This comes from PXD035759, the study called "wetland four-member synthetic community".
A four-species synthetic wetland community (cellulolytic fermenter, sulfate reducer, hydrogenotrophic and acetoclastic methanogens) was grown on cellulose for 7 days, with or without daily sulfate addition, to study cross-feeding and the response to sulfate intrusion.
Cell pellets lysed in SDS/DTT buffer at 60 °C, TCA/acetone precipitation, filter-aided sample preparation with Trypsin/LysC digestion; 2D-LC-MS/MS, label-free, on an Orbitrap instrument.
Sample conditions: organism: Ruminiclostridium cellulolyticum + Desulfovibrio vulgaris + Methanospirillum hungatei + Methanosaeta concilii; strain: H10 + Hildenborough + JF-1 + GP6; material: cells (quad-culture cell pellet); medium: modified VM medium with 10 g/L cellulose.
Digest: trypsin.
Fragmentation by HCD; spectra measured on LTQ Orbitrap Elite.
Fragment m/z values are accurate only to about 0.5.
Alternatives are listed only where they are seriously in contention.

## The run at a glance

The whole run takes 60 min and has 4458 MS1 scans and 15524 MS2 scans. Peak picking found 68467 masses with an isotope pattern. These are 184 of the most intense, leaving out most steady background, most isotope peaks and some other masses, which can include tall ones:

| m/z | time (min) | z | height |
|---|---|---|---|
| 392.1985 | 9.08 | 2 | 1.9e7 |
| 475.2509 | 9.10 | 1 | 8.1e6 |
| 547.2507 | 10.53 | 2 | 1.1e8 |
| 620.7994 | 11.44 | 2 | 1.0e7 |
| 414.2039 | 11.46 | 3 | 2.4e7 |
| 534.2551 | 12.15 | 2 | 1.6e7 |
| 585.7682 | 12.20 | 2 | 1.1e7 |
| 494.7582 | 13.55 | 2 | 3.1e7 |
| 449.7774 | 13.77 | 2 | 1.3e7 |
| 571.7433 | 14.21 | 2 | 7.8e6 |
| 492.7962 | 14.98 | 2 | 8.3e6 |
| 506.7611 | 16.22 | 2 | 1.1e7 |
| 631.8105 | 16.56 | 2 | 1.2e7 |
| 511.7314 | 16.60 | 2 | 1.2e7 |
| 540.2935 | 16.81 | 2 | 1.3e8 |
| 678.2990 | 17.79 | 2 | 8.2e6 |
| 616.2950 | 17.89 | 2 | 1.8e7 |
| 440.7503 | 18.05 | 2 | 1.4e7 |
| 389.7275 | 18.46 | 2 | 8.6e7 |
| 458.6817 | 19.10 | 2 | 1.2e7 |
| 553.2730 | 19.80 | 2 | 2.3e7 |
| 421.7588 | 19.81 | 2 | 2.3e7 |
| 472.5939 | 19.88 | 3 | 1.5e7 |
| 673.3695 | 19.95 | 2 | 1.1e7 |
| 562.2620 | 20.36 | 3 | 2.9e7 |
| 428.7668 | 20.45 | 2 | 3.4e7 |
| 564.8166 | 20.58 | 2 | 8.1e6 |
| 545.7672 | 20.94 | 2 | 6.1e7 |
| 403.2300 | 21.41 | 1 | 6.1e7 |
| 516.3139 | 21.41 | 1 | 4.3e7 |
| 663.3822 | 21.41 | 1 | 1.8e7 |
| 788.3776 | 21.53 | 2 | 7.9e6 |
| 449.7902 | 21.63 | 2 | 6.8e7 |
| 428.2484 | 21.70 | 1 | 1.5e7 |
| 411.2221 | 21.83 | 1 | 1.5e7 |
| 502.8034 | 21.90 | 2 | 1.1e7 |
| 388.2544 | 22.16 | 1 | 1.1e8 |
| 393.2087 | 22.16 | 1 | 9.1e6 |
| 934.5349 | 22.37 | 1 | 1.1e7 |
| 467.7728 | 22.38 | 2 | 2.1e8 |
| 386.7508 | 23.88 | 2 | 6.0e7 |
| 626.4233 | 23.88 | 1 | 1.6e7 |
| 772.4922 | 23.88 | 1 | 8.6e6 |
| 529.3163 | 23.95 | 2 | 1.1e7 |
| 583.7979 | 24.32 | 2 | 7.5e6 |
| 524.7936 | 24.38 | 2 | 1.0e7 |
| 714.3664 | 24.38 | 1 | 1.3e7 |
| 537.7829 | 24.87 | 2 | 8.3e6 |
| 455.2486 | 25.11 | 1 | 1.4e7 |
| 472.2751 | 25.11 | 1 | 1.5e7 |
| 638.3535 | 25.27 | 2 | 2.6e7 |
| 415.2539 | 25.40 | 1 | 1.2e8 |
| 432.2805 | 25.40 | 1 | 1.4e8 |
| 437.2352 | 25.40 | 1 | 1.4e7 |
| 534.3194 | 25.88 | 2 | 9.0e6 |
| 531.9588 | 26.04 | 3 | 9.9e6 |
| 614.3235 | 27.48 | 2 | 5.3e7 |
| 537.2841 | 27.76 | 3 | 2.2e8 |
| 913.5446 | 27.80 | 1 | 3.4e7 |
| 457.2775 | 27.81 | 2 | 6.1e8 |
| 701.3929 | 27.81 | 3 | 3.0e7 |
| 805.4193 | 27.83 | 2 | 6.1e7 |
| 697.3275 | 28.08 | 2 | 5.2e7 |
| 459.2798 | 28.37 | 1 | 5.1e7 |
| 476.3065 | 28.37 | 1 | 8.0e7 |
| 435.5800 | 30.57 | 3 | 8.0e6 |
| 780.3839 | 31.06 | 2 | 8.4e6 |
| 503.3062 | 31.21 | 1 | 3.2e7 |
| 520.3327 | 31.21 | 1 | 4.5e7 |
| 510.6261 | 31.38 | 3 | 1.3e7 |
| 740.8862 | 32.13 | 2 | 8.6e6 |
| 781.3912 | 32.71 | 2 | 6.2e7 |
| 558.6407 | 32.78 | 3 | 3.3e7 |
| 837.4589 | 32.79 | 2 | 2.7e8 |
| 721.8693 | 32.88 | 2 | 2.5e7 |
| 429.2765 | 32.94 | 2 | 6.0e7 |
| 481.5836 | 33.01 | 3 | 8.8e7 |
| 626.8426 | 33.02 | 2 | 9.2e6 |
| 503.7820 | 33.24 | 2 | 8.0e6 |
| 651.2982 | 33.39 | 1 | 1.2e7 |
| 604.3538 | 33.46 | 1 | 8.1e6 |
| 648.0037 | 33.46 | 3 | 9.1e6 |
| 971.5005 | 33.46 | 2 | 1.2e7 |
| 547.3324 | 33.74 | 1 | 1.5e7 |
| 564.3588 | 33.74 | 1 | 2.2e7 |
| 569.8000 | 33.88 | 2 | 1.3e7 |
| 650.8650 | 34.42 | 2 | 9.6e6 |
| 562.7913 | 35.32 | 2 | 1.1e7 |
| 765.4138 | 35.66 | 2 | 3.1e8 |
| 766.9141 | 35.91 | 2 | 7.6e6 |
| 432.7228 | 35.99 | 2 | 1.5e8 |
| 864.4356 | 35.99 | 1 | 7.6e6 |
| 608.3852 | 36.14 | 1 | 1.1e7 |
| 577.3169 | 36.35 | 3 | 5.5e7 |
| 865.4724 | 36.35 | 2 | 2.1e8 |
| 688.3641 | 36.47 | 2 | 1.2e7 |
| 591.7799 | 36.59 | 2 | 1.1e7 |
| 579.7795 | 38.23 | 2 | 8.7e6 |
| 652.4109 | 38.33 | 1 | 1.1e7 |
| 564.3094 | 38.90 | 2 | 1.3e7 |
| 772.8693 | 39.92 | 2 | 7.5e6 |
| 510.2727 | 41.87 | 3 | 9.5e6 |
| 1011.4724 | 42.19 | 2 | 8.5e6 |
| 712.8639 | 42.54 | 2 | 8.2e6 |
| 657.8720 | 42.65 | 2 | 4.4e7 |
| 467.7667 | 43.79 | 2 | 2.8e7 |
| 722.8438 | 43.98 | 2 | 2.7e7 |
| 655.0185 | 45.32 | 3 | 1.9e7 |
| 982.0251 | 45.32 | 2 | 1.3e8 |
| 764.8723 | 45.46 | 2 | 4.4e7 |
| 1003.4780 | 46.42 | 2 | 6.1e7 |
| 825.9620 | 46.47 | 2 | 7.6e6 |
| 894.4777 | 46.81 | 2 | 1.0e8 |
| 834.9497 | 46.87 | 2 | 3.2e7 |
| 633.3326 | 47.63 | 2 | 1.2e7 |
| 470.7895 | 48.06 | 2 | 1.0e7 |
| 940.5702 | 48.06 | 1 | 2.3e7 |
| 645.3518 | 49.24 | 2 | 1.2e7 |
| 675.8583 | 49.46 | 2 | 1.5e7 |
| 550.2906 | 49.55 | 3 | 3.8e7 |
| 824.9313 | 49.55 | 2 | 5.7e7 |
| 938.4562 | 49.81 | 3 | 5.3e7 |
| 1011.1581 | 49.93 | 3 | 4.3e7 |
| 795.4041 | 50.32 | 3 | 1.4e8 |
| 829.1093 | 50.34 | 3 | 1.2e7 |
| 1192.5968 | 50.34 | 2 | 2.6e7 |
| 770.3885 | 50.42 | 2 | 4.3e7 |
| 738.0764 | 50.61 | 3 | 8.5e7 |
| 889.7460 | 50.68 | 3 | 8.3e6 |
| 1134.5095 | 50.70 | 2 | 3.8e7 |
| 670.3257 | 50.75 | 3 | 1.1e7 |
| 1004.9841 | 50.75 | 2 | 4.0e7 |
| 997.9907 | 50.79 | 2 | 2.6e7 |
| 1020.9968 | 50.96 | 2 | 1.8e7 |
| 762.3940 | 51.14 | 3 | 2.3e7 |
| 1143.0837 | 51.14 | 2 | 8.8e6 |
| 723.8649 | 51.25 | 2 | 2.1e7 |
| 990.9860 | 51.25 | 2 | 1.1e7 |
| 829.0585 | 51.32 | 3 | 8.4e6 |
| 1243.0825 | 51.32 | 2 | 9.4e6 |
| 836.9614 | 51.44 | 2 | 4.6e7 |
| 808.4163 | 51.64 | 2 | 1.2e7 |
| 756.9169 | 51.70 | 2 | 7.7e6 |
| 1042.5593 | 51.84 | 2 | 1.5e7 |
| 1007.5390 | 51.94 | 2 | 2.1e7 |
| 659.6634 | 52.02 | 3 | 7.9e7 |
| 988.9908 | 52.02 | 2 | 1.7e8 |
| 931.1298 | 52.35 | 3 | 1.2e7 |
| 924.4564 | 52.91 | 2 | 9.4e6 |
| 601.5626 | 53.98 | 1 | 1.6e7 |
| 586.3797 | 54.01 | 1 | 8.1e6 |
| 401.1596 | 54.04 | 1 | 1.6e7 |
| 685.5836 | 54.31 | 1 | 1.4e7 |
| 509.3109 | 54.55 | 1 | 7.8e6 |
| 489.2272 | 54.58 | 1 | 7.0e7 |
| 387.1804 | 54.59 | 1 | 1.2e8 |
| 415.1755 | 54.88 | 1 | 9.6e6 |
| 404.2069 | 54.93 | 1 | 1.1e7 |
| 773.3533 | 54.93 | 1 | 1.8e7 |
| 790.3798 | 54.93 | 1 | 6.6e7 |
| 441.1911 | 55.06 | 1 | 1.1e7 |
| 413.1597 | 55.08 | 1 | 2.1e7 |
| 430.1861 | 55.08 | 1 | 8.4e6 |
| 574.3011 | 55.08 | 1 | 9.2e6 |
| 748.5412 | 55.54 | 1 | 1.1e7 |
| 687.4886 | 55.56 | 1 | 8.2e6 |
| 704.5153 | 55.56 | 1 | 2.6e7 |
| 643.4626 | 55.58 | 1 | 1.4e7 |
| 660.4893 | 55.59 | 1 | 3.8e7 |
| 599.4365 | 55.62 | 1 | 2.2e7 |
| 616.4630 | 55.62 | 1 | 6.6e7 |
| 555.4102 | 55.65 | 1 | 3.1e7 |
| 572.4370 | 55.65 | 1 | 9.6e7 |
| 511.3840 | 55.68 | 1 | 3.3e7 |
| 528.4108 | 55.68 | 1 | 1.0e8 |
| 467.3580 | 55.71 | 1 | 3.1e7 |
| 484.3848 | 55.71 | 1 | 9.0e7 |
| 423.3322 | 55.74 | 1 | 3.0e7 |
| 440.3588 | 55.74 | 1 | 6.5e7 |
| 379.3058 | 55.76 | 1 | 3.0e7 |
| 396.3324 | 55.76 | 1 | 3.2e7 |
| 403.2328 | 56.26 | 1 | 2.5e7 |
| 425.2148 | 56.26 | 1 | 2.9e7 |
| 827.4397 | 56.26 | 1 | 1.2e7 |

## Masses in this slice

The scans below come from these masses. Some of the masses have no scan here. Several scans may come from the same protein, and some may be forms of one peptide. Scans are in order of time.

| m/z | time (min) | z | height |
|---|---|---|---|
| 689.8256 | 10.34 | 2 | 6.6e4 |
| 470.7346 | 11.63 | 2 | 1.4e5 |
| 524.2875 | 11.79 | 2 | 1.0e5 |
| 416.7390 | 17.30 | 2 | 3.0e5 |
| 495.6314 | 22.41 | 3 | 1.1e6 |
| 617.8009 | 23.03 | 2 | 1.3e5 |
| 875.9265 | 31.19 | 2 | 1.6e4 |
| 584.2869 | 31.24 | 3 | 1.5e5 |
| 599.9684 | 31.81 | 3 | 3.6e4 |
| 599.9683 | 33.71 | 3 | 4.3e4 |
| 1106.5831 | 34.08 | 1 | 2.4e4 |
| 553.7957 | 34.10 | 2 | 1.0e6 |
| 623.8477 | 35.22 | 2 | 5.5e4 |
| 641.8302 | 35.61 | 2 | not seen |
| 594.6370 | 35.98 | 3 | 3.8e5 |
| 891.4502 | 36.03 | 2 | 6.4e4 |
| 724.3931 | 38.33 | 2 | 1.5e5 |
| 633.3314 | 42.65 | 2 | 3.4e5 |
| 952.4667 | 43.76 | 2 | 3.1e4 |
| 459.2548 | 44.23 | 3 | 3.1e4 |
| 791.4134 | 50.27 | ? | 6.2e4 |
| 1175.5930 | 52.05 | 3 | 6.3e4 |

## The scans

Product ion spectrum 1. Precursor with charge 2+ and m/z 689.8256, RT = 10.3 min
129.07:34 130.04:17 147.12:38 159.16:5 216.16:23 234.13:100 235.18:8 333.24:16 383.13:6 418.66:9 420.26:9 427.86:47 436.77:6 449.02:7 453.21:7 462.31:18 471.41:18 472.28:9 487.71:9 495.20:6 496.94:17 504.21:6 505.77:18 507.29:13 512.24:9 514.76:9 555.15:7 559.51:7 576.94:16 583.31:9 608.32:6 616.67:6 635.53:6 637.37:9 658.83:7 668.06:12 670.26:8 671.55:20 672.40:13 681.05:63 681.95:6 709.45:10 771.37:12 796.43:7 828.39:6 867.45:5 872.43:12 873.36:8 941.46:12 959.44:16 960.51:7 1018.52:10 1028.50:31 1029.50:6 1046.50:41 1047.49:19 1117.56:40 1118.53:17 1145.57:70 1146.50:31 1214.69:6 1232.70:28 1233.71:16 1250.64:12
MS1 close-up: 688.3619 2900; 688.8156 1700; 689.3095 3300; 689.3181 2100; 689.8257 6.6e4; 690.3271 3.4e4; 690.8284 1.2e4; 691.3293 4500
Fragment annotation:
| m/z | ion |
|---|---|
| 147.12 | y1 +K |
| 234.13 | y2 +S |
| 333.24 | y3 +V |
| 420.26 | y4 +S |
| 507.29 | y5 +S |
| 608.32 | y6 +T |
| 709.45 | y7 +T |
| 796.43 | y8 +S |
| 867.45 | y9 +A |
| 576.94 | y11++ +RE |
| 383.13 | b3 +[Gln->pyro-Glu]-QDR |
| 512.24 | b4 +E |
| 583.31 | b5 +A |
| 670.26 | b6 +S |
| 771.37 | b7 +T |
| 872.43 | b8 +T |
| 436.77 | b8++ |
| 959.44 | b9 +S |
| 1046.50 | b10 +S |
| 1145.57 | b11 +V |
| 1232.70 | b12 +S |
| 129.07 | y1-H2O |
| 216.16 | y2-H2O |
| 1250.64 | y12-NH3 |
| 495.20 | b4-NH3 |
| 941.46 | b9-H2O |
| 1028.50 | b10-H2O |
| 1214.69 | b12-H2O |
| 555.15 | a5 |
| 1117.56 | a11 |
| 681.05 | p-H2O++ |
| 873.36 | b8 13C |
| 960.51 | b9 13C |
| 1047.49 | b10 13C |
| 1146.50 | b11 13C |
| 1233.71 | b12 13C |
Match: [Gln->pyro-Glu]-QDREASTTSSVSK [0.99]
Source protein: Cell division protein FtsA (ftsA, B8I3X8)

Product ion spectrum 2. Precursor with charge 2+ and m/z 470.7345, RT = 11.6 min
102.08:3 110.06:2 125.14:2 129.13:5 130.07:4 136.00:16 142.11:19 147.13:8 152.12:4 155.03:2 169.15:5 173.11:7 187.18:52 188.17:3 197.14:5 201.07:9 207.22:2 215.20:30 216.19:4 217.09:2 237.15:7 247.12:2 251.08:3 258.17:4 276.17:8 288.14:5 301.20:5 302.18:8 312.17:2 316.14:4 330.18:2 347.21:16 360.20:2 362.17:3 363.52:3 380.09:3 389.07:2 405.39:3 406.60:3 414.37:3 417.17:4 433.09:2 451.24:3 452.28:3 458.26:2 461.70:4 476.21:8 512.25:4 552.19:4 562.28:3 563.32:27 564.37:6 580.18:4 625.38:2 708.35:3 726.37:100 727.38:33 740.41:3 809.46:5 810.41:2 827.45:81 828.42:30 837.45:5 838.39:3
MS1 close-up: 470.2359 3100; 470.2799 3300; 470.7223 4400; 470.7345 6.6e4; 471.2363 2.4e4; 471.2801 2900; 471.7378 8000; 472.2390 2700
Fragment annotation:
| m/z | ion |
|---|---|
| 147.13 | y1 +K |
| 276.17 | y2 +E |
| 347.21 | y3 +A |
| 476.21 | y4 +E |
| 563.32 | y5 +S |
| 726.37 | y6 +Y |
| 827.45 | y7 +T |
| 215.20 | b2 +IT |
| 129.13 | y1-H2O |
| 258.17 | y2-H2O |
| 330.18 | y3-NH3 |
| 458.26 | y4-H2O |
| 708.35 | y6-H2O |
| 809.46 | y7-H2O |
| 197.14 | b2-H2O |
| 360.20 | b3-H2O |
| 187.18 | a2 |
| 136.00 | imm. Y |
| 564.37 | y5 13C |
| 727.38 | y6 13C |
| 828.42 | y7 13C |
Match: ITYSEAEK [0.99]
Source protein: Cell division protein FtsA (ftsA, B8I3X8)

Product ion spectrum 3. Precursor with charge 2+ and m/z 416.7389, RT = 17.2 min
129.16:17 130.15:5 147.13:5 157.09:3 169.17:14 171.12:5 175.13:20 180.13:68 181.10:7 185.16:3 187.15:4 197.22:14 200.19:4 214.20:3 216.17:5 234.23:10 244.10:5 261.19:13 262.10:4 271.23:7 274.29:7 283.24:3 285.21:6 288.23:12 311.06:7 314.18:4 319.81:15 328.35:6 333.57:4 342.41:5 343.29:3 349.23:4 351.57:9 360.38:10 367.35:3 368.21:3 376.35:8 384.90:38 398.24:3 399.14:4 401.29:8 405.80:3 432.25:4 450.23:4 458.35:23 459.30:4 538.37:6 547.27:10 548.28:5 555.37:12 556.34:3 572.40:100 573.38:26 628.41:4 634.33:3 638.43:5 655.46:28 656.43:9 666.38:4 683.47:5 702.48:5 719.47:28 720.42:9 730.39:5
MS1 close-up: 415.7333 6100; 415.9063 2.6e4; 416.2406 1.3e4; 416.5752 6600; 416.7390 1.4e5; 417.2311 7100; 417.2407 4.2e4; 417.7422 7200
Fragment annotation:
| m/z | ion |
|---|---|
| 175.13 | y1 +R |
| 288.23 | y2 +L |
| 401.29 | y3 +L |
| 458.35 | y4 +G |
| 572.40 | y5 +N |
| 719.47 | y6 +M[Oxidation] |
| 360.38 | y6++ |
| 261.19 | b2 +LM[Oxidation] |
| 432.25 | b4 +NG |
| 271.23 | y2-NH3 |
| 555.37 | y5-NH3 |
| 459.30 | y4 13C |
| 556.34 | y5-NH3 13C |
| 573.38 | y5 13C |
| 720.42 | y6 13C |
Match: LM[Oxidation]NGLLR [0.99]
Source protein: Transcriptional repressor NrdR (nrdR, B8I3X2)

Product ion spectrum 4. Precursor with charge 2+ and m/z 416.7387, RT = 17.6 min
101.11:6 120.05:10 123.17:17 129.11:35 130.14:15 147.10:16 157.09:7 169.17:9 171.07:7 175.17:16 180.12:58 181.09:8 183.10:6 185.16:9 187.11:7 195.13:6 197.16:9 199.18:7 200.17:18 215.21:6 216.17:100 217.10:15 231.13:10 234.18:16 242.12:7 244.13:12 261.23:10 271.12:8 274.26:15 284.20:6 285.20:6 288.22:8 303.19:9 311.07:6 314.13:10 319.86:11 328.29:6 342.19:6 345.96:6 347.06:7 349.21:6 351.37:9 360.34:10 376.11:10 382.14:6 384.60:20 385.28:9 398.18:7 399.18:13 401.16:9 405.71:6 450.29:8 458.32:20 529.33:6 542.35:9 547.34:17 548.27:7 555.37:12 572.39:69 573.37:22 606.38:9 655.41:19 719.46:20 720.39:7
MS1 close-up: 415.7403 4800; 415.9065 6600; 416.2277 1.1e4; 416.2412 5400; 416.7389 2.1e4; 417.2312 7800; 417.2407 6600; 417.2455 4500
The same precursor as scan 3 and at about the same time. The peaks in common include scan 3's b2, y1, y2, y3, y4, y5, y6 and y6++.
Fragment annotation:
| m/z | ion |
|---|---|
| 175.17 | y1 +R |
| 288.22 | y2 +L |
| 401.16 | y3 +L |
| 458.32 | y4 +G |
| 572.39 | y5 +N |
| 719.46 | y6 +M[Oxidation] |
| 360.34 | y6++ |
| 261.23 | b2 +LM[Oxidation] |
| 157.09 | y1-H2O |
| 271.12 | y2-NH3 |
| 555.37 | y5-NH3 |
| 347.06 | a3 |
| 573.37 | y5 13C |
| 720.39 | y6 13C |
Match: LM[Oxidation]NGLLR [0.98]
Source protein: Transcriptional repressor NrdR (nrdR, B8I3X2)

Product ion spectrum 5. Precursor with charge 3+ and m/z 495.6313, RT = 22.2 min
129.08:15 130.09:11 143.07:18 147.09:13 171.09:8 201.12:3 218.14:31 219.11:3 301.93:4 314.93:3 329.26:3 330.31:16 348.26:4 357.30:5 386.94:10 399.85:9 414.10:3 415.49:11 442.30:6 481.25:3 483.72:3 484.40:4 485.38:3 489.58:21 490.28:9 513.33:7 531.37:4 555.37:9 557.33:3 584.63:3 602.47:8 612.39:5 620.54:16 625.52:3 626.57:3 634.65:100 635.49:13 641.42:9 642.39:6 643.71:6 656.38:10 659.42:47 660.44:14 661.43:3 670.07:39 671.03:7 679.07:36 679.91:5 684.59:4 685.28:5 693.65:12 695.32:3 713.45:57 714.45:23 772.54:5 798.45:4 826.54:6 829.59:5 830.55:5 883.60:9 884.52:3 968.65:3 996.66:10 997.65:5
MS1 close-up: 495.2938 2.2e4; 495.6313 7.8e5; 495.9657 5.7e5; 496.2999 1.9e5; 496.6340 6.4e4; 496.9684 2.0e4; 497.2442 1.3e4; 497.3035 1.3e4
Fragment annotation:
| m/z | ion |
|---|---|
| 659.42 | y7 |
| 330.31 | y7++ |
| 772.54 | y8 +I |
| 386.94 | y8++ |
| 713.45 | b7 |
| 357.30 | b7++ |
| 826.54 | b8 +I |
| 996.66 | b10 +AV |
| 612.39 | b13++ +AVG |
| 656.38 | b14++ +S |
| 641.42 | y7-H2O |
| 660.44 | y7 13C |
| 714.45 | b7 13C |
| 997.65 | b10 13C |
Match: LAALSKEIAVAVGSR [0.45]
Source protein: YkgJ family cysteine cluster protein (DVU_3274, Q725Z9, Nitratidesulfovibrio vulgaris), if the peptide is right

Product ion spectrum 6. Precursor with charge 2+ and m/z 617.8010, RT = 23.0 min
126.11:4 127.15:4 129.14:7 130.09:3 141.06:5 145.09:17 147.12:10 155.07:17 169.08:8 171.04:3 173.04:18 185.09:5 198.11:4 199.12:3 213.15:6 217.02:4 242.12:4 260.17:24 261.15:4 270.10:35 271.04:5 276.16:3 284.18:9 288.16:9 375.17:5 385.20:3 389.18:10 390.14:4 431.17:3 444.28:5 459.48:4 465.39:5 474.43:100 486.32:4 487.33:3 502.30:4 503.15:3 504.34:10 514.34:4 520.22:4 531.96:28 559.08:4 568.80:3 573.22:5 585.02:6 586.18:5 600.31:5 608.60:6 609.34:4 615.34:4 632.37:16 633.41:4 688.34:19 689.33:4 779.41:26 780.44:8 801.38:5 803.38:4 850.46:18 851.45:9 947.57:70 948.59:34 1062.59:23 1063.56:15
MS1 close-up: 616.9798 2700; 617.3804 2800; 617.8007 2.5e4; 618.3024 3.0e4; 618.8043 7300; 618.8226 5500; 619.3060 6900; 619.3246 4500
Fragment annotation:
| m/z | ion |
|---|---|
| 147.12 | y1 +K |
| 375.17 | y3 +DI |
| 504.34 | y4 +E |
| 632.37 | y5 +Q |
| 779.41 | y6 +F |
| 850.46 | y7 +A |
| 947.57 | y8 +P |
| 474.43 | y8++ |
| 1062.59 | y9 +D |
| 531.96 | y9++ |
| 173.04 | b2 +AT |
| 288.16 | b3 +D |
| 385.20 | b4 +P |
| 129.14 | y1-H2O |
| 242.12 | y2-H2O |
| 486.32 | y4-H2O |
| 615.34 | y5-NH3 |
| 155.07 | b2-H2O |
| 270.10 | b3-H2O |
| 145.09 | a2 |
| 260.17 | a3 or y2 |
| 633.41 | y5 13C |
| 780.44 | y6 13C |
| 851.45 | y7 13C |
| 948.59 | y8 13C |
| 1063.56 | y9 13C |
Match: ATDPAFQEDIK [0.99]
Source protein: FAD-dependent pyridine nucleotide-disulphide oxidoreductase (Ccel_1144, B8I001)

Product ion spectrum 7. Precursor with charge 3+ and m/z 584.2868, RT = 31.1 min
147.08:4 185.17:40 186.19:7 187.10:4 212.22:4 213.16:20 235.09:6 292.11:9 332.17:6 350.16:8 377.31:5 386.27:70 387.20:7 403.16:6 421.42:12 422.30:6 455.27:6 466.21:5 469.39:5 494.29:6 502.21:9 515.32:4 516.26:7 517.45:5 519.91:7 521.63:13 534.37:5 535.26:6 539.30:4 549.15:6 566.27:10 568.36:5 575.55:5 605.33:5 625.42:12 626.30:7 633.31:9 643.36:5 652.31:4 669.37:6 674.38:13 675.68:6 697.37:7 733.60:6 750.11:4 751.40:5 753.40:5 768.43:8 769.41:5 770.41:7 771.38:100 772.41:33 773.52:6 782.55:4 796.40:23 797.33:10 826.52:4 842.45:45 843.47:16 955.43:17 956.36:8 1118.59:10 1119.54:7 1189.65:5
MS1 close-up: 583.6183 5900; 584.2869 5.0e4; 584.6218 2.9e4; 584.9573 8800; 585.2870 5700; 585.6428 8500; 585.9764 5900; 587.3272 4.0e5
Fragment annotation:
| m/z | ion |
|---|---|
| 147.08 | y1 +K |
| 502.21 | y4 +SHM |
| 674.38 | y6 +GD |
| 771.38 | y7 +P |
| 386.27 | y7++ |
| 842.45 | y8 +A |
| 421.42 | y8++ |
| 955.43 | y9 +I |
| 1118.59 | y10 +Y |
| 1189.65 | y11 +A |
| 826.52 | y15++ |
| 213.16 | b2 +VL |
| 633.31 | b6 |
| 796.40 | b7 +Y |
| 455.27 | b8++ +I |
| 539.30 | b10++ +AP |
| 625.42 | b12++ +GD |
| 753.40 | y7-H2O |
| 185.17 | a2 |
| 605.33 | a6 |
| 768.43 | a7 |
| 772.41 | y7 13C |
| 797.33 | b7 13C |
| 843.47 | y8 13C |
| 956.36 | y9 13C |
| 1119.54 | y10 13C |
Match: VLEGYAYIAPGDSHMK [0.99]
Source protein: Protein-glutamate methylesterase/protein-glutamine glutaminase (cheB, B8I3N1)

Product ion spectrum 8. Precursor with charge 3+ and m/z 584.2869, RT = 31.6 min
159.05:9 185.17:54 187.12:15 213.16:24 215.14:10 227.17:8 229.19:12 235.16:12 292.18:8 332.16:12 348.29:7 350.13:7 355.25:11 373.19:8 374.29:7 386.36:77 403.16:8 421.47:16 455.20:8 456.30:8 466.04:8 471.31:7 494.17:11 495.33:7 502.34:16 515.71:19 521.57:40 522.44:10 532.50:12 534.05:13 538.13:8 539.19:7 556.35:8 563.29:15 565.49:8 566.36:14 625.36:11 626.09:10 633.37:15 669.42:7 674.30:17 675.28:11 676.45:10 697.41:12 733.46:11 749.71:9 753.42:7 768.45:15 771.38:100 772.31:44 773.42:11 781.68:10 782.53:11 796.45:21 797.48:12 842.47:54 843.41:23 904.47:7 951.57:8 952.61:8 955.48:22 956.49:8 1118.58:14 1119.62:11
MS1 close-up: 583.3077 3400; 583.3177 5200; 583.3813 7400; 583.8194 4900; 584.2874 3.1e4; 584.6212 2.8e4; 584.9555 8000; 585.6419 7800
Same precursor as scan 7 and at about the same time. The peaks in common include that scan's b12++, y4, y6, y7, y7++, y8, y9 and y10.
Fragment annotation:
| m/z | ion |
|---|---|
| 502.34 | y4 |
| 674.30 | y6 +GD |
| 771.38 | y7 +P |
| 386.36 | y7++ |
| 842.47 | y8 +A |
| 955.48 | y9 +I |
| 1118.58 | y10 +Y |
| 213.16 | b2 +VL |
| 633.37 | b6 |
| 796.45 | b7 +Y |
| 455.20 | b8++ +I |
| 625.36 | b12++ |
| 753.42 | y7-H2O |
| 185.17 | a2 |
| 768.45 | a7 |
| 772.31 | y7 13C |
| 797.48 | b7 13C |
| 843.41 | y8 13C |
| 956.49 | y9 13C |
| 1119.62 | y10 13C |
Match: VLEGYAYIAPGDSHMK [0.99]
Source protein: Protein-glutamate methylesterase/protein-glutamine glutaminase (cheB, B8I3N1)

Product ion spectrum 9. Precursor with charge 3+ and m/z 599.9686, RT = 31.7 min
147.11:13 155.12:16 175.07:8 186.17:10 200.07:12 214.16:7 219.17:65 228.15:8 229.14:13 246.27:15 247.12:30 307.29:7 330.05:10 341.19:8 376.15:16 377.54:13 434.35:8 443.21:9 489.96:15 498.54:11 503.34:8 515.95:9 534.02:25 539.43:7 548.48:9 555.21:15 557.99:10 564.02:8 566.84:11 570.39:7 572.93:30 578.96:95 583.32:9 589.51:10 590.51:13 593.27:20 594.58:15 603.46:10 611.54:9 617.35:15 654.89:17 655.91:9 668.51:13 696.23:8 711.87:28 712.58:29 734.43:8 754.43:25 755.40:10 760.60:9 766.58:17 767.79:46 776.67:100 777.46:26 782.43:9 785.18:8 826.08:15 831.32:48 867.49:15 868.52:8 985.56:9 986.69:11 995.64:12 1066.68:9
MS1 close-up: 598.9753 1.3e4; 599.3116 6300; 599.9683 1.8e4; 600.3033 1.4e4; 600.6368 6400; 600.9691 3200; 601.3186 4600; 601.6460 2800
Fragment annotation:
| m/z | ion |
|---|---|
| 175.07 | y1 +R |
| 503.34 | y4 +SLQ |
| 617.35 | y5 +N |
| 754.43 | y6 +H |
| 867.49 | y7 +L |
| 434.35 | y7++ |
| 995.64 | y8 +Q |
| 498.54 | y8++ |
| 1066.68 | y9 +A |
| 534.02 | y9++ |
| 654.89 | y11++ +IE |
| 711.87 | y12++ +N |
| 776.67 | y13++ +E |
| 826.08 | y14++ +V |
| 247.12 | b2 +M[Oxidation]V |
| 376.15 | b3 +E |
| 229.14 | b2-H2O |
| 219.17 | a2 |
| 755.40 | y6 13C |
| 868.52 | y7 13C |
Match: M[Oxidation]VENIEAQLHNSLQR [0.99]
Source protein: Transcriptional repressor NrdR (nrdR, B8I3X2)

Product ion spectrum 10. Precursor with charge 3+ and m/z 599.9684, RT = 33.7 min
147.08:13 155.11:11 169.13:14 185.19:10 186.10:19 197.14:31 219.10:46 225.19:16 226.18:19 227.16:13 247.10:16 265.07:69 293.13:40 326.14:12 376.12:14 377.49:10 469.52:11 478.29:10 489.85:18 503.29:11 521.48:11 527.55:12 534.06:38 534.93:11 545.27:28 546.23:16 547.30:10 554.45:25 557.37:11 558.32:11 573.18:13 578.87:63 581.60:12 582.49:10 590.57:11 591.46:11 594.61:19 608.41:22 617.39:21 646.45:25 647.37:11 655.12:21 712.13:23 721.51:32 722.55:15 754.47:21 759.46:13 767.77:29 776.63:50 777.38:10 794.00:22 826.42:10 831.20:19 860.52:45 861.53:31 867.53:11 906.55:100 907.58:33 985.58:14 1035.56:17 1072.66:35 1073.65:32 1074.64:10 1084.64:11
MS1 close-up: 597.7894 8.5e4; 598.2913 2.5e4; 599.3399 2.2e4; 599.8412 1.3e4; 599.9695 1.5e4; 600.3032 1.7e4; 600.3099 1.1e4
Same precursor as scan 9, but 2 min later. Shared peaks include scan 9's y5, y6, y7, y9++, y11++, y12++, y13++ and y14++.
Fragment annotation:
| m/z | ion |
|---|---|
| 503.29 | y4 |
| 617.39 | y5 +N |
| 754.47 | y6 +H |
| 867.53 | y7 +L |
| 534.06 | y9++ +AQ |
| 655.12 | y11++ +IE |
| 712.13 | y12++ +N |
| 776.63 | y13++ +E |
| 826.42 | y14++ +V |
| 247.10 | b2 +M[Oxidation]V |
| 376.12 | b3 +E |
| 591.46 | b10++ |
| 219.10 | a2 |
Match: M[Oxidation]VENIEAQLHNSLQR [0.99]
Source protein: Transcriptional repressor NrdR (nrdR, B8I3X2)

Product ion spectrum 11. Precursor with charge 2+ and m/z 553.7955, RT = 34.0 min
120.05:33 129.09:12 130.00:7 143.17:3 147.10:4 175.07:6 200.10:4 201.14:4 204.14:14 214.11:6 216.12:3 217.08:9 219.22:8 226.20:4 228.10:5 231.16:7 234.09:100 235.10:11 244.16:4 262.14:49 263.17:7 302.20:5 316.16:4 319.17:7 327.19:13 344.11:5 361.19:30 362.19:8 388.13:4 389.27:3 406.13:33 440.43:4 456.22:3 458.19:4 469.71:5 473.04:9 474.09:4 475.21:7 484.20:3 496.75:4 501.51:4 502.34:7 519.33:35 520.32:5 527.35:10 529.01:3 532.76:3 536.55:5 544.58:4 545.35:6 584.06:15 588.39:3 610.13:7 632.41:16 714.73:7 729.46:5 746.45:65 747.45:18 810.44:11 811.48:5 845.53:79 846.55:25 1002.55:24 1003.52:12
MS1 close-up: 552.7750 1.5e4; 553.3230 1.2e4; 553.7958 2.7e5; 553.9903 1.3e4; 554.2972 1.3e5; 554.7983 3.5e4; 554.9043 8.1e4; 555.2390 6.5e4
Fragment annotation:
| m/z | ion |
|---|---|
| 147.10 | y1 +K |
| 204.14 | y2 +G |
| 319.17 | y3 +D |
| 406.13 | y4 +S |
| 519.33 | y5 +I |
| 632.41 | y6 +I |
| 746.45 | y7 +N |
| 845.53 | y8 +V |
| 262.14 | b2 +NF |
| 361.19 | b3 +V |
| 475.21 | b4 +N |
| 588.39 | b5 +I |
| 129.09 | y1-H2O |
| 302.20 | y3-NH3 |
| 388.13 | y4-H2O |
| 502.34 | y5-NH3 |
| 729.46 | y7-NH3 |
| 244.16 | b2-H2O |
| 344.11 | b3-NH3 |
| 458.19 | b4-NH3 |
| 234.09 | a2 |
| 120.05 | imm. F |
| 362.19 | b3 13C |
| 520.32 | y5 13C |
| 747.45 | y7 13C |
| 846.55 | y8 13C |
Match: NFVNIISDGK [0.99]
Source protein: Cell division protein FtsA (ftsA, B8I3X8)

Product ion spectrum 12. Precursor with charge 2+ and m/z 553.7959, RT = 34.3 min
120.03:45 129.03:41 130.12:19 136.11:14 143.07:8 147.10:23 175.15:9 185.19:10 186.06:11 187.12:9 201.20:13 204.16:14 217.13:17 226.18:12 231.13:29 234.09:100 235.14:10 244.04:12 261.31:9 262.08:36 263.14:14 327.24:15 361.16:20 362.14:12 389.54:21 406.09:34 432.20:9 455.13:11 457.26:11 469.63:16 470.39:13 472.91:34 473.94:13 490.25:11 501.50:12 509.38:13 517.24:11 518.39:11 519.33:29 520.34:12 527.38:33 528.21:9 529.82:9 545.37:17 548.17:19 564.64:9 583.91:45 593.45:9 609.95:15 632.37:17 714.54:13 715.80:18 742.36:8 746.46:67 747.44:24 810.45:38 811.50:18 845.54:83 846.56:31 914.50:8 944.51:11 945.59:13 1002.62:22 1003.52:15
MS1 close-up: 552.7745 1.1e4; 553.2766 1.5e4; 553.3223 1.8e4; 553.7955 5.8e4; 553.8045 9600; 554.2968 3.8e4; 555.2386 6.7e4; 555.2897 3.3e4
Same precursor as scan 11 and at about the same time. Shared peaks include that scan's b3, y1, y2, y4, y5, y6, y7 and y8.
Fragment annotation:
| m/z | ion |
|---|---|
| 147.10 | y1 +K |
| 204.16 | y2 +G |
| 406.09 | y4 +SD |
| 519.33 | y5 +I |
| 632.37 | y6 +I |
| 746.46 | y7 +N |
| 845.54 | y8 +V |
| 262.08 | b2 +NF |
| 361.16 | b3 +V |
| 129.03 | y1-H2O |
| 244.04 | b2-H2O |
| 457.26 | b4-H2O |
| 234.09 | a2 |
| 120.03 | imm. F |
| 520.34 | y5 13C |
| 747.44 | y7 13C |
| 846.56 | y8 13C |
Match: NFVNIISDGK [0.99]
Source protein: Cell division protein FtsA (ftsA, B8I3X8)

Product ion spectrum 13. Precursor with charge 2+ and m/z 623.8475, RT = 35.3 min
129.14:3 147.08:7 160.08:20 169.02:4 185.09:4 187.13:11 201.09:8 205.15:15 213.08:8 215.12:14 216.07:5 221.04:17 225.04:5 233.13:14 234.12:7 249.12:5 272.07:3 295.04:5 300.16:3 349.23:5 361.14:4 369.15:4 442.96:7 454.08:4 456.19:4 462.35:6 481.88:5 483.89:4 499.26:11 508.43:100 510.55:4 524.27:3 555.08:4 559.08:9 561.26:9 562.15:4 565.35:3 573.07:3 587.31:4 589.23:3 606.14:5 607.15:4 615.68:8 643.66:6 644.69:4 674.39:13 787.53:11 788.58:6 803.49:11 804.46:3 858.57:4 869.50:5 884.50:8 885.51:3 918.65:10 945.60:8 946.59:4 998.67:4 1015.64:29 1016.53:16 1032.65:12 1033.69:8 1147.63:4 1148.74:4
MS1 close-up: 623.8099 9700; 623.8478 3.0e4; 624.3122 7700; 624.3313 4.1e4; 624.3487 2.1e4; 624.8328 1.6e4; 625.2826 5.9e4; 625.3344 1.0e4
Fragment annotation:
| m/z | ion |
|---|---|
| 147.08 | y1 +K |
| 234.12 | y2 +S |
| 349.23 | y3 +D |
| 462.35 | y4 +I |
| 561.26 | y5 +V |
| 674.39 | y6 +L |
| 787.53 | y7 +L |
| 858.57 | y8 +A |
| 945.60 | y9 +S |
| 1032.65 | y10 +S |
| 1147.63 | y11 +D |
| 215.12 | b2 +VD |
| 129.14 | y1-H2O |
| 1015.64 | y10-NH3 |
| 187.13 | a2 |
| 361.14 | a4 |
| 562.15 | y5 13C |
| 788.58 | y7 13C |
| 946.59 | y9 13C |
| 1016.53 | y10-NH3 13C |
| 1033.69 | y10 13C |
Match: VDSSALLVIDSK [0.99]
Source protein: Large ribosomal subunit protein uL4 (rplD, B8I7Y0)

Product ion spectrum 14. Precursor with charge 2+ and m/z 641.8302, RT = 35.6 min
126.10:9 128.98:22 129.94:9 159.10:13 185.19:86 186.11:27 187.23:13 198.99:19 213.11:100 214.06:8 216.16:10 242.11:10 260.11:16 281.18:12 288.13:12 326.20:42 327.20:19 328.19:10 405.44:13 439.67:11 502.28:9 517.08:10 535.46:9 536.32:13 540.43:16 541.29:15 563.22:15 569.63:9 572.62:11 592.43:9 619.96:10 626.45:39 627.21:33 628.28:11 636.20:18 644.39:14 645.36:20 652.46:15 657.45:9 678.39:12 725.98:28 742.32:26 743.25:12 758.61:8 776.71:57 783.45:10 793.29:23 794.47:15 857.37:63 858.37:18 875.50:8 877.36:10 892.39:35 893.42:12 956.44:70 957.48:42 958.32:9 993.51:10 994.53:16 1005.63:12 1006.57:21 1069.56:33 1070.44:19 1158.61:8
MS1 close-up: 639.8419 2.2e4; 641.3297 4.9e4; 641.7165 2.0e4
Fragment annotation:
| m/z | ion |
|---|---|
| 742.32 | y6 |
| 857.37 | y7 +D |
| 956.44 | y8 +V |
| 1069.56 | y9 +I |
| 535.46 | y9++ |
| 213.11 | b2 +VL |
| 326.20 | b3 +I |
| 185.19 | a2 |
| 540.43 | b5 or y4 |
| 743.25 | y6 13C |
| 858.37 | y7 13C |
| 957.48 | y8 13C |
| 1070.44 | y9 13C |
Match: VLIVDDSAFM[Oxidation]R picked at isotope +1 [0.99]
Source protein: Protein-glutamate methylesterase/protein-glutamine glutaminase (cheB, B8I3N1)

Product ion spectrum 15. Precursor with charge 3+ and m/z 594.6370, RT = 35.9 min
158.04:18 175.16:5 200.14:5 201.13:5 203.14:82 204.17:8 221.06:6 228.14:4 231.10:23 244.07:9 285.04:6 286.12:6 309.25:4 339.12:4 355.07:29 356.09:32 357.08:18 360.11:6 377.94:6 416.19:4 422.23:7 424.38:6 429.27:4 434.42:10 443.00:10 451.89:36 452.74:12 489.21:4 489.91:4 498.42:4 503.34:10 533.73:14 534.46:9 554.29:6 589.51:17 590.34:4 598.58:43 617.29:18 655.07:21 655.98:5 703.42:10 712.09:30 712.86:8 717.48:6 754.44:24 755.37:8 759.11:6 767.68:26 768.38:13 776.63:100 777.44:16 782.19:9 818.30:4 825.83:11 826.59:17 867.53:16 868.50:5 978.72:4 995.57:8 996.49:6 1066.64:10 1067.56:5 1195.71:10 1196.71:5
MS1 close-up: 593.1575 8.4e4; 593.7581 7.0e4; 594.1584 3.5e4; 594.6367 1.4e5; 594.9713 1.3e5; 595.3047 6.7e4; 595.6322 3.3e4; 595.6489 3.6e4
Relative to scan 10, this peptide measures about 15.99 Da lighter. The peaks in common include that scan's y4, y5, y6, y7, y9++, y11++, y12++ and y13++. Moved by the same mass: that scan's b2 to 231.10, b3 to 360.11.
Fragment annotation:
| m/z | ion |
|---|---|
| 175.16 | y1 +R |
| 416.19 | y3 +LQ |
| 503.34 | y4 +S |
| 617.29 | y5 +N |
| 309.25 | y5++ |
| 754.44 | y6 +H |
| 377.94 | y6++ |
| 867.53 | y7 +L |
| 434.42 | y7++ |
| 995.57 | y8 +Q |
| 498.42 | y8++ |
| 1066.64 | y9 +A |
| 533.73 | y9++ |
| 1195.71 | y10 +E |
| 598.58 | y10++ |
| 655.07 | y11++ +I |
| 712.09 | y12++ +N |
| 776.63 | y13++ +E |
| 825.83 | y14++ +V |
| 231.10 | b2 +MV |
| 360.11 | b3 +E |
| 158.04 | y1-NH3 |
| 286.12 | y2-NH3 |
| 589.51 | y10-H2O++ |
| 767.68 | y13-H2O++ |
| 203.14 | a2 |
| 755.37 | y6 13C |
| 868.50 | y7 13C |
| 1067.56 | y9 13C |
| 1196.71 | y10 13C |
Match: MVENIEAQLHNSLQR [0.99]
Source protein: Transcriptional repressor NrdR (nrdR, B8I3X2)

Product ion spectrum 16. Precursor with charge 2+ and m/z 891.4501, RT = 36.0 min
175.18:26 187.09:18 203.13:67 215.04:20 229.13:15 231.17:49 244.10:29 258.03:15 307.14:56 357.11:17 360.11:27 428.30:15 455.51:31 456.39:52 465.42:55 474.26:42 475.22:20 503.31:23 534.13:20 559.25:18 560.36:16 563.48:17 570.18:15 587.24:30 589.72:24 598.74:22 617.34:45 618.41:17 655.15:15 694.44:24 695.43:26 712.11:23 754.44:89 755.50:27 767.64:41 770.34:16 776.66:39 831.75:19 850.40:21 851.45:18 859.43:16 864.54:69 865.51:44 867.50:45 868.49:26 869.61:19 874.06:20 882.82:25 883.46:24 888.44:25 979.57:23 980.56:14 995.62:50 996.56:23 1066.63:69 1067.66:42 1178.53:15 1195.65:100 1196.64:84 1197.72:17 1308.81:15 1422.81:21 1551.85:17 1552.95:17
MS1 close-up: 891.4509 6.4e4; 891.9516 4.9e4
Same neutral mass as scan 15, in a different charge state and at about the same time. Shared peaks include scan 15's y6, y7, y8, y9, y10, y11++, y12++ and y13++.
Fragment annotation:
| m/z | ion |
|---|---|
| 175.18 | y1 +R |
| 503.31 | y4 +SLQ |
| 617.34 | y5 +N |
| 754.44 | y6 +H |
| 867.50 | y7 +L |
| 995.62 | y8 +Q |
| 1066.63 | y9 +A |
| 1195.65 | y10 +E |
| 1308.81 | y11 +I |
| 655.15 | y11++ |
| 1422.81 | y12 +N |
| 712.11 | y12++ |
| 1551.85 | y13 +E |
| 776.66 | y13++ |
| 231.17 | b2 +MV |
| 360.11 | b3 +E |
| 474.26 | b4 +N |
| 587.24 | b5 +I |
| 850.40 | y7-NH3 |
| 1178.53 | y10-NH3 |
| 570.18 | b5-NH3 |
| 770.34 | b7-NH3 |
| 203.13 | a2 |
| 559.25 | a5 |
| 882.82 | p-H2O++ |
| 618.41 | y5 13C |
| 755.50 | y6 13C |
| 868.49 | y7 13C |
| 996.56 | y8 13C |
| 1067.66 | y9 13C |
| 1196.64 | y10 13C |
| 1552.95 | y13 13C |
Match: MVENIEAQLHNSLQR [0.99]
Source protein: Transcriptional repressor NrdR (nrdR, B8I3X2)

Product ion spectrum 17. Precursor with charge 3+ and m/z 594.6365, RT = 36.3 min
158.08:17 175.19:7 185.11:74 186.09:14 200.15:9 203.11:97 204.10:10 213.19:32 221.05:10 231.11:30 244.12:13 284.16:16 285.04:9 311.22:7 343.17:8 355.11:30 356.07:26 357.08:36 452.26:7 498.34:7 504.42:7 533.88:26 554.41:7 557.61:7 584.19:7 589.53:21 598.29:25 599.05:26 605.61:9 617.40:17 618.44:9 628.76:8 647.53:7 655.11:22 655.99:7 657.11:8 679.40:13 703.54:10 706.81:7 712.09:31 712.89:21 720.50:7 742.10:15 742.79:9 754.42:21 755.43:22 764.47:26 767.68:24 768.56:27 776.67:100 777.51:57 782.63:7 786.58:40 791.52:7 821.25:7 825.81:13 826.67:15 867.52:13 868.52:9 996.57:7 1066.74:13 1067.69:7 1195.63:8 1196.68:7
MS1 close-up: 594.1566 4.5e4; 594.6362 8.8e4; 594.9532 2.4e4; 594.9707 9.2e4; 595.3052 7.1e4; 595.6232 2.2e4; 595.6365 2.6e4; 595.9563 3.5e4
The same precursor as scan 15 and at about the same time. Shared peaks include scan 15's y9, y9++, y10, y10++, y11++, y12++, y13++ and y14++.
Fragment annotation:
| m/z | ion |
|---|---|
| 175.19 | y1 +R |
| 617.40 | y5 |
| 754.42 | y6 +H |
| 867.52 | y7 +L |
| 498.34 | y8++ +Q |
| 1066.74 | y9 +A |
| 533.88 | y9++ |
| 1195.63 | y10 +E |
| 598.29 | y10++ |
| 655.11 | y11++ +I |
| 712.09 | y12++ +N |
| 776.67 | y13++ +E |
| 825.81 | y14++ +V |
| 231.11 | b2 +MV |
| 158.08 | y1-NH3 |
| 589.53 | y10-H2O++ |
| 213.19 | b2-H2O |
| 203.11 | a2 |
| 618.44 | y5 13C |
| 868.52 | y7 13C |
| 1067.69 | y9 13C |
| 1196.68 | y10 13C |
Match: MVENIEAQLHNSLQR [0.99]
Source protein: Transcriptional repressor NrdR (nrdR, B8I3X2)

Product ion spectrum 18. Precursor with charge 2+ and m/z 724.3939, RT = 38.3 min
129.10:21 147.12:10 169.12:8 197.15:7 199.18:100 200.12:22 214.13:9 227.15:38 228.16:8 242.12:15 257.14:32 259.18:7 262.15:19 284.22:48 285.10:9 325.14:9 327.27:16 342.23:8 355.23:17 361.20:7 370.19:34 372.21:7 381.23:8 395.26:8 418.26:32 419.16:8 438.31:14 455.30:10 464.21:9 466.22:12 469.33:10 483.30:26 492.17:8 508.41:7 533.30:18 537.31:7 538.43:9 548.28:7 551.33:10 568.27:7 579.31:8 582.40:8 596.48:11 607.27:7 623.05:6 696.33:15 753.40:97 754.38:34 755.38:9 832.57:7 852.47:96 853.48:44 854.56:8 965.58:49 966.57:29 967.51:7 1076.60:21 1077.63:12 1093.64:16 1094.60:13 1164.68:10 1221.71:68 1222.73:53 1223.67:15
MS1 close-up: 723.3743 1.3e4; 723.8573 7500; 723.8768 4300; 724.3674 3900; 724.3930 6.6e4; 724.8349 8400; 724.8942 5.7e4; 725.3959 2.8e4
Fragment annotation:
| m/z | ion |
|---|---|
| 147.12 | y1 +K |
| 262.15 | y2 +D |
| 361.20 | y3 +V |
| 418.26 | y4 +G |
| 533.30 | y5 +D |
| 696.33 | y6 +Y |
| 753.40 | y7 +G |
| 852.47 | y8 +V |
| 965.58 | y9 +I |
| 1093.64 | y10 +Q |
| 1164.68 | y11 +A |
| 1221.71 | y12 +G |
| 227.15 | b2 +LL |
| 284.22 | b3 +G |
| 355.23 | b4 +A |
| 483.30 | b5 +Q |
| 596.48 | b6 +I |
| 129.10 | y1-H2O |
| 1076.60 | y10-NH3 |
| 538.43 | y10-H2O++ |
| 466.22 | b5-NH3 |
| 579.31 | b6-NH3 |
| 199.18 | a2 |
| 327.27 | a4 |
| 455.30 | a5 |
| 568.27 | a6 |
| 419.16 | y4 13C |
| 754.38 | y7 13C |
| 853.48 | y8 13C |
| 966.57 | y9 13C |
| 1077.63 | y10-NH3 13C |
| 1094.60 | y10 13C |
| 1222.73 | y12 13C |
Match: LLGAQIVGYDGVDK [0.99]
Source protein: FAD-dependent pyridine nucleotide-disulphide oxidoreductase (Ccel_1144, B8I001)

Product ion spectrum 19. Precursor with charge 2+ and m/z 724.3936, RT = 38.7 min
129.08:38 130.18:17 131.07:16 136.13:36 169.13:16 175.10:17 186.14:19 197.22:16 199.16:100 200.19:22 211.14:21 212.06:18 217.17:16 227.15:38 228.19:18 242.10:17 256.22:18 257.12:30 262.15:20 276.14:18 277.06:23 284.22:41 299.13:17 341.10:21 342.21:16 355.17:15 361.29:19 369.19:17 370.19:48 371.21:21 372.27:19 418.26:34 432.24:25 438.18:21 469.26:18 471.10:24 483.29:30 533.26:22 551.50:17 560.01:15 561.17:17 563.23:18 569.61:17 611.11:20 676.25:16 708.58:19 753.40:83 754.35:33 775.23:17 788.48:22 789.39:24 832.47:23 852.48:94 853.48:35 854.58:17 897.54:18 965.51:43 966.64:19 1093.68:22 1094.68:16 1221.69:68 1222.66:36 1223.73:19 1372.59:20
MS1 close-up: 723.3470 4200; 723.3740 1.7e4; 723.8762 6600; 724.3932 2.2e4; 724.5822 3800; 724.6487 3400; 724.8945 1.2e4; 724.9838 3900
The same precursor as scan 18 and at about the same time. The peaks in common include that scan's y3, y4, y5, y7, y8, y9, y10 and y12.
Fragment annotation:
| m/z | ion |
|---|---|
| 262.15 | y2 +DK |
| 361.29 | y3 +V |
| 418.26 | y4 +G |
| 533.26 | y5 +D |
| 753.40 | y7 +GY |
| 852.48 | y8 +V |
| 965.51 | y9 +I |
| 1093.68 | y10 +Q |
| 1221.69 | y12 +GA |
| 227.15 | b2 +LL |
| 284.22 | b3 +G |
| 355.17 | b4 +A |
| 483.29 | b5 +Q |
| 129.08 | y1-H2O |
| 897.54 | b9-H2O |
| 199.16 | a2 |
| 256.22 | a3 |
| 136.13 | imm. Y |
| 754.35 | y7 13C |
| 853.48 | y8 13C |
| 966.64 | y9 13C |
| 1094.68 | y10 13C |
| 1222.66 | y12 13C |
Match: LLGAQIVGYDGVDK [0.99]
Source protein: FAD-dependent pyridine nucleotide-disulphide oxidoreductase (Ccel_1144, B8I001)

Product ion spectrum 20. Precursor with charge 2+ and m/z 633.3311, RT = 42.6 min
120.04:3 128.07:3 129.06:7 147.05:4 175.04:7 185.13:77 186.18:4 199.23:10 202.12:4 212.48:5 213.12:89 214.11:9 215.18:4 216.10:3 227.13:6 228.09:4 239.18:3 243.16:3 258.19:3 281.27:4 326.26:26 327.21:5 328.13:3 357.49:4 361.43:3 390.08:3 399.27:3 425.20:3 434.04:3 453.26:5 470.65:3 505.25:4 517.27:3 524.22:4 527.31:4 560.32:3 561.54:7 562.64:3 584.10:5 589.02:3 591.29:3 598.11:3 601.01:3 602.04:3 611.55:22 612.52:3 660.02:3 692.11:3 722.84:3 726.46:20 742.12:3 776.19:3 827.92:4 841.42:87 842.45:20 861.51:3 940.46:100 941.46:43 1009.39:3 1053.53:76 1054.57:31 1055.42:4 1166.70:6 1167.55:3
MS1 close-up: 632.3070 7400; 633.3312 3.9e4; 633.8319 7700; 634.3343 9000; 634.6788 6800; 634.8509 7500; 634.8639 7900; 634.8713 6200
Fragment annotation:
| m/z | ion |
|---|---|
| 175.04 | y1 +R |
| 453.26 | y3 +FM |
| 524.22 | y4 +A |
| 611.55 | y5 +S |
| 726.46 | y6 +D |
| 841.42 | y7 +D |
| 940.46 | y8 +V |
| 1053.53 | y9 +I |
| 527.31 | y9++ |
| 1166.70 | y10 +L |
| 213.12 | b2 +VL |
| 326.26 | b3 +I |
| 425.20 | b4 +V |
| 185.13 | a2 |
| 120.04 | imm. F |
| 612.52 | y5 13C |
| 842.45 | y7 13C |
| 941.46 | y8 13C |
| 1054.57 | y9 13C |
| 1167.55 | y10 13C |
Match: VLIVDDSAFMR [0.99]
Source protein: Protein-glutamate methylesterase/protein-glutamine glutaminase (cheB, B8I3N1)

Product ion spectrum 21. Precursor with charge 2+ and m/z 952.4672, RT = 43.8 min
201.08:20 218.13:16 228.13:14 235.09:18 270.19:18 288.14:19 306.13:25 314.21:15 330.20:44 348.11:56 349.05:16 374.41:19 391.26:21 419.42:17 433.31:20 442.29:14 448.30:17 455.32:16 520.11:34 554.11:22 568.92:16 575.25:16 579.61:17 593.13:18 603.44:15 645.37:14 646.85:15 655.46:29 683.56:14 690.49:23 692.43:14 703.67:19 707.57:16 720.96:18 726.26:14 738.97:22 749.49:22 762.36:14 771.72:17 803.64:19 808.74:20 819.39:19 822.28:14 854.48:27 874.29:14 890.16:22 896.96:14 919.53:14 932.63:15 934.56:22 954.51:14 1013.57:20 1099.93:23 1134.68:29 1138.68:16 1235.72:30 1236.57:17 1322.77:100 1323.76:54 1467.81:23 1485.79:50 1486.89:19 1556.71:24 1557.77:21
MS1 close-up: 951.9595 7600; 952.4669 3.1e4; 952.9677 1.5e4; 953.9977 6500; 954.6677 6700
Fragment annotation:
| m/z | ion |
|---|---|
| 218.13 | y2 +AK |
| 433.31 | y4 +NT |
| 603.44 | y6 +GL |
| 690.49 | y7 +S |
| 819.39 | y8 +E |
| 932.63 | y9 +I |
| 1134.68 | y11 +DS |
| 1235.72 | y12 +T |
| 1322.77 | y13 +S |
| 1485.79 | y14 +Y |
| 1556.71 | y15 +A |
| 201.08 | b2 +LS |
| 348.11 | b3 +F |
| 419.42 | b4 +A |
| 1467.81 | y14-H2O |
| 330.20 | b3-H2O |
| 954.51 | b9-H2O |
| 391.26 | a4 |
| 1236.57 | y12 13C |
| 1323.76 | y13 13C |
| 1486.89 | y14 13C |
| 1557.77 | y15 13C |
Match: LSFAYSTDSIESGLNTAK [0.99]
Source protein: Extracellular solute-binding protein family 5 (Ccel_0608, B8I765)

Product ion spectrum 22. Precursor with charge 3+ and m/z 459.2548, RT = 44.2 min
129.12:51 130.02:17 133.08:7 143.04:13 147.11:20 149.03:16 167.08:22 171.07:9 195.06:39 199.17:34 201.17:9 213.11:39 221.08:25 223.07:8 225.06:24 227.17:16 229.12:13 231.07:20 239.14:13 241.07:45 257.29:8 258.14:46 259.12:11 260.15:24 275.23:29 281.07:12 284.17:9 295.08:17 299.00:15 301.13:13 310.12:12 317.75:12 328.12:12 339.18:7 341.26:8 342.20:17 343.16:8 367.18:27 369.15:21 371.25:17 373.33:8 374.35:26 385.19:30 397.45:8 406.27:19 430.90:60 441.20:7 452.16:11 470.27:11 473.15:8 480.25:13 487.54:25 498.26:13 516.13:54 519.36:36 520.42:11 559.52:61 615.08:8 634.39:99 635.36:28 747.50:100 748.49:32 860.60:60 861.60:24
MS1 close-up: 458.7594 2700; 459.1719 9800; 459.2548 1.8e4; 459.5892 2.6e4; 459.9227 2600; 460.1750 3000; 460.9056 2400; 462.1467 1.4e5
Fragment annotation:
| m/z | ion |
|---|---|
| 147.11 | y1 +K |
| 275.23 | y2 +K |
| 406.27 | y3 +M |
| 519.36 | y4 +L |
| 634.39 | y5 +D |
| 317.75 | y5++ |
| 747.50 | y6 +L |
| 374.35 | y6++ |
| 860.60 | y7 +L |
| 430.90 | y7++ |
| 487.54 | y8++ +L |
| 559.52 | y10++ +SG |
| 129.12 | y1-H2O |
| 241.07 | b2-H2O |
| 328.12 | b3-H2O |
| 385.19 | b4-H2O |
| 498.26 | b5-H2O |
| 231.07 | a2 |
| 516.13 | y9++ or b5 |
| 520.42 | y4 13C |
| 635.36 | y5 13C |
| 748.49 | y6 13C |
| 861.60 | y7 13C |
Match: EESGLLLDLMKK [0.99]
Source protein: Proposed homoserine kinase (Ccel_2140, B8I451)

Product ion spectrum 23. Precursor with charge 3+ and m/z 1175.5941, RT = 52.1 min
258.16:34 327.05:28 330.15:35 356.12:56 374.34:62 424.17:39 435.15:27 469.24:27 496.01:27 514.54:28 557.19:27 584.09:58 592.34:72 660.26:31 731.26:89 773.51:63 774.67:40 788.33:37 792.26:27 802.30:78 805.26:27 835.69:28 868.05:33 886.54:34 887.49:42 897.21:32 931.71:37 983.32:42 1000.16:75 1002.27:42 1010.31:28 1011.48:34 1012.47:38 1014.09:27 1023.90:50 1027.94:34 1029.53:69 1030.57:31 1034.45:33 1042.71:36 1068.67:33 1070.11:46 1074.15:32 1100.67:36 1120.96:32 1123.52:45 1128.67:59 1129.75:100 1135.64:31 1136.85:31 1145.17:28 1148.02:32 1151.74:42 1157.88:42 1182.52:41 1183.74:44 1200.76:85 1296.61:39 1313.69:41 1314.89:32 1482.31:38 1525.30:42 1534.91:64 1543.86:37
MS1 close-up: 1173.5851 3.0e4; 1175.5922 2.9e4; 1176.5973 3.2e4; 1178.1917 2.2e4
Fragment annotation: none made
Match: no reliable match

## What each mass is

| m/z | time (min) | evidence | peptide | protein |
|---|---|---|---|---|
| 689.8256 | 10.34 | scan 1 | [Gln->pyro-Glu]-QDREASTTSSVSK | ftsA |
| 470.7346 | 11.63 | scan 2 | ITYSEAEK | ftsA |
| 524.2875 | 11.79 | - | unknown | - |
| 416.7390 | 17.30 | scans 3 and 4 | LM[Oxidation]NGLLR | nrdR |
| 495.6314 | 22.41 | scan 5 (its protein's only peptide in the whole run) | LAALSKEIAVAVGSR (only a guess) | YkgJ family cysteine cluster protein (Q725Z9), if the peptide is right (rests on one peptide) |
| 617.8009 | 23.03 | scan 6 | ATDPAFQEDIK | FAD-dependent pyridine nucleotide-disulphide oxidoreductase (B8I001) |
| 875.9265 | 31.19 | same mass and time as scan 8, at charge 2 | VLEGYAYIAPGDSHMK | cheB |
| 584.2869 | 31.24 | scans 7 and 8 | VLEGYAYIAPGDSHMK | cheB |
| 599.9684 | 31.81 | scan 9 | M[Oxidation]VENIEAQLHNSLQR | nrdR |
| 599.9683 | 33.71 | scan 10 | M[Oxidation]VENIEAQLHNSLQR | nrdR |
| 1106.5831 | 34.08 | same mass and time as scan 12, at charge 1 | NFVNIISDGK | ftsA |
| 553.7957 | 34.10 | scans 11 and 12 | NFVNIISDGK | ftsA |
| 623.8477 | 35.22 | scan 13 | VDSSALLVIDSK | rplD |
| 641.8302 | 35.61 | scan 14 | VLIVDDSAFM[Oxidation]R picked at isotope +1 | cheB |
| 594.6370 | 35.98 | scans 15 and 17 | MVENIEAQLHNSLQR | nrdR |
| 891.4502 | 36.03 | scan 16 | MVENIEAQLHNSLQR | nrdR |
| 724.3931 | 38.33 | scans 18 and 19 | LLGAQIVGYDGVDK | FAD-dependent pyridine nucleotide-disulphide oxidoreductase (B8I001) |
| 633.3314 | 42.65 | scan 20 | VLIVDDSAFMR | cheB |
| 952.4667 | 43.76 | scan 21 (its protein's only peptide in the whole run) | LSFAYSTDSIESGLNTAK | Extracellular solute-binding protein family 5 (B8I765) (rests on one peptide) |
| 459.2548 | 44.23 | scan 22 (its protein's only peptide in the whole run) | EESGLLLDLMKK | Proposed homoserine kinase (B8I451) (rests on one peptide) |
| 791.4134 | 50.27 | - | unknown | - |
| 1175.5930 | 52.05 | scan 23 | unknown | - |

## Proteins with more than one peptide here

- Scans 1, 2, 11 and 12: 3 peptides of Cell division protein FtsA (ftsA, B8I3X8). These scans cover residues 90-99, 246-253 and 374-386 of its 414 residues.
- Scans 3, 4, 9, 10, 15, 16 and 17: 2 peptides of Transcriptional repressor NrdR (nrdR, B8I3X2). These scans cover residues 66-72 and 87-101 of its 154 residues.
- Scans 6, 18 and 19: 2 peptides of FAD-dependent pyridine nucleotide-disulphide oxidoreductase (Ccel_1144, B8I001). These scans cover residues 390-403 and 608-618 of its 817 residues.
- Scans 7, 8, 14 and 20: 2 peptides of Protein-glutamate methylesterase/protein-glutamine glutaminase (cheB, B8I3N1). These scans cover residues 13-23 and 230-245 of its 356 residues.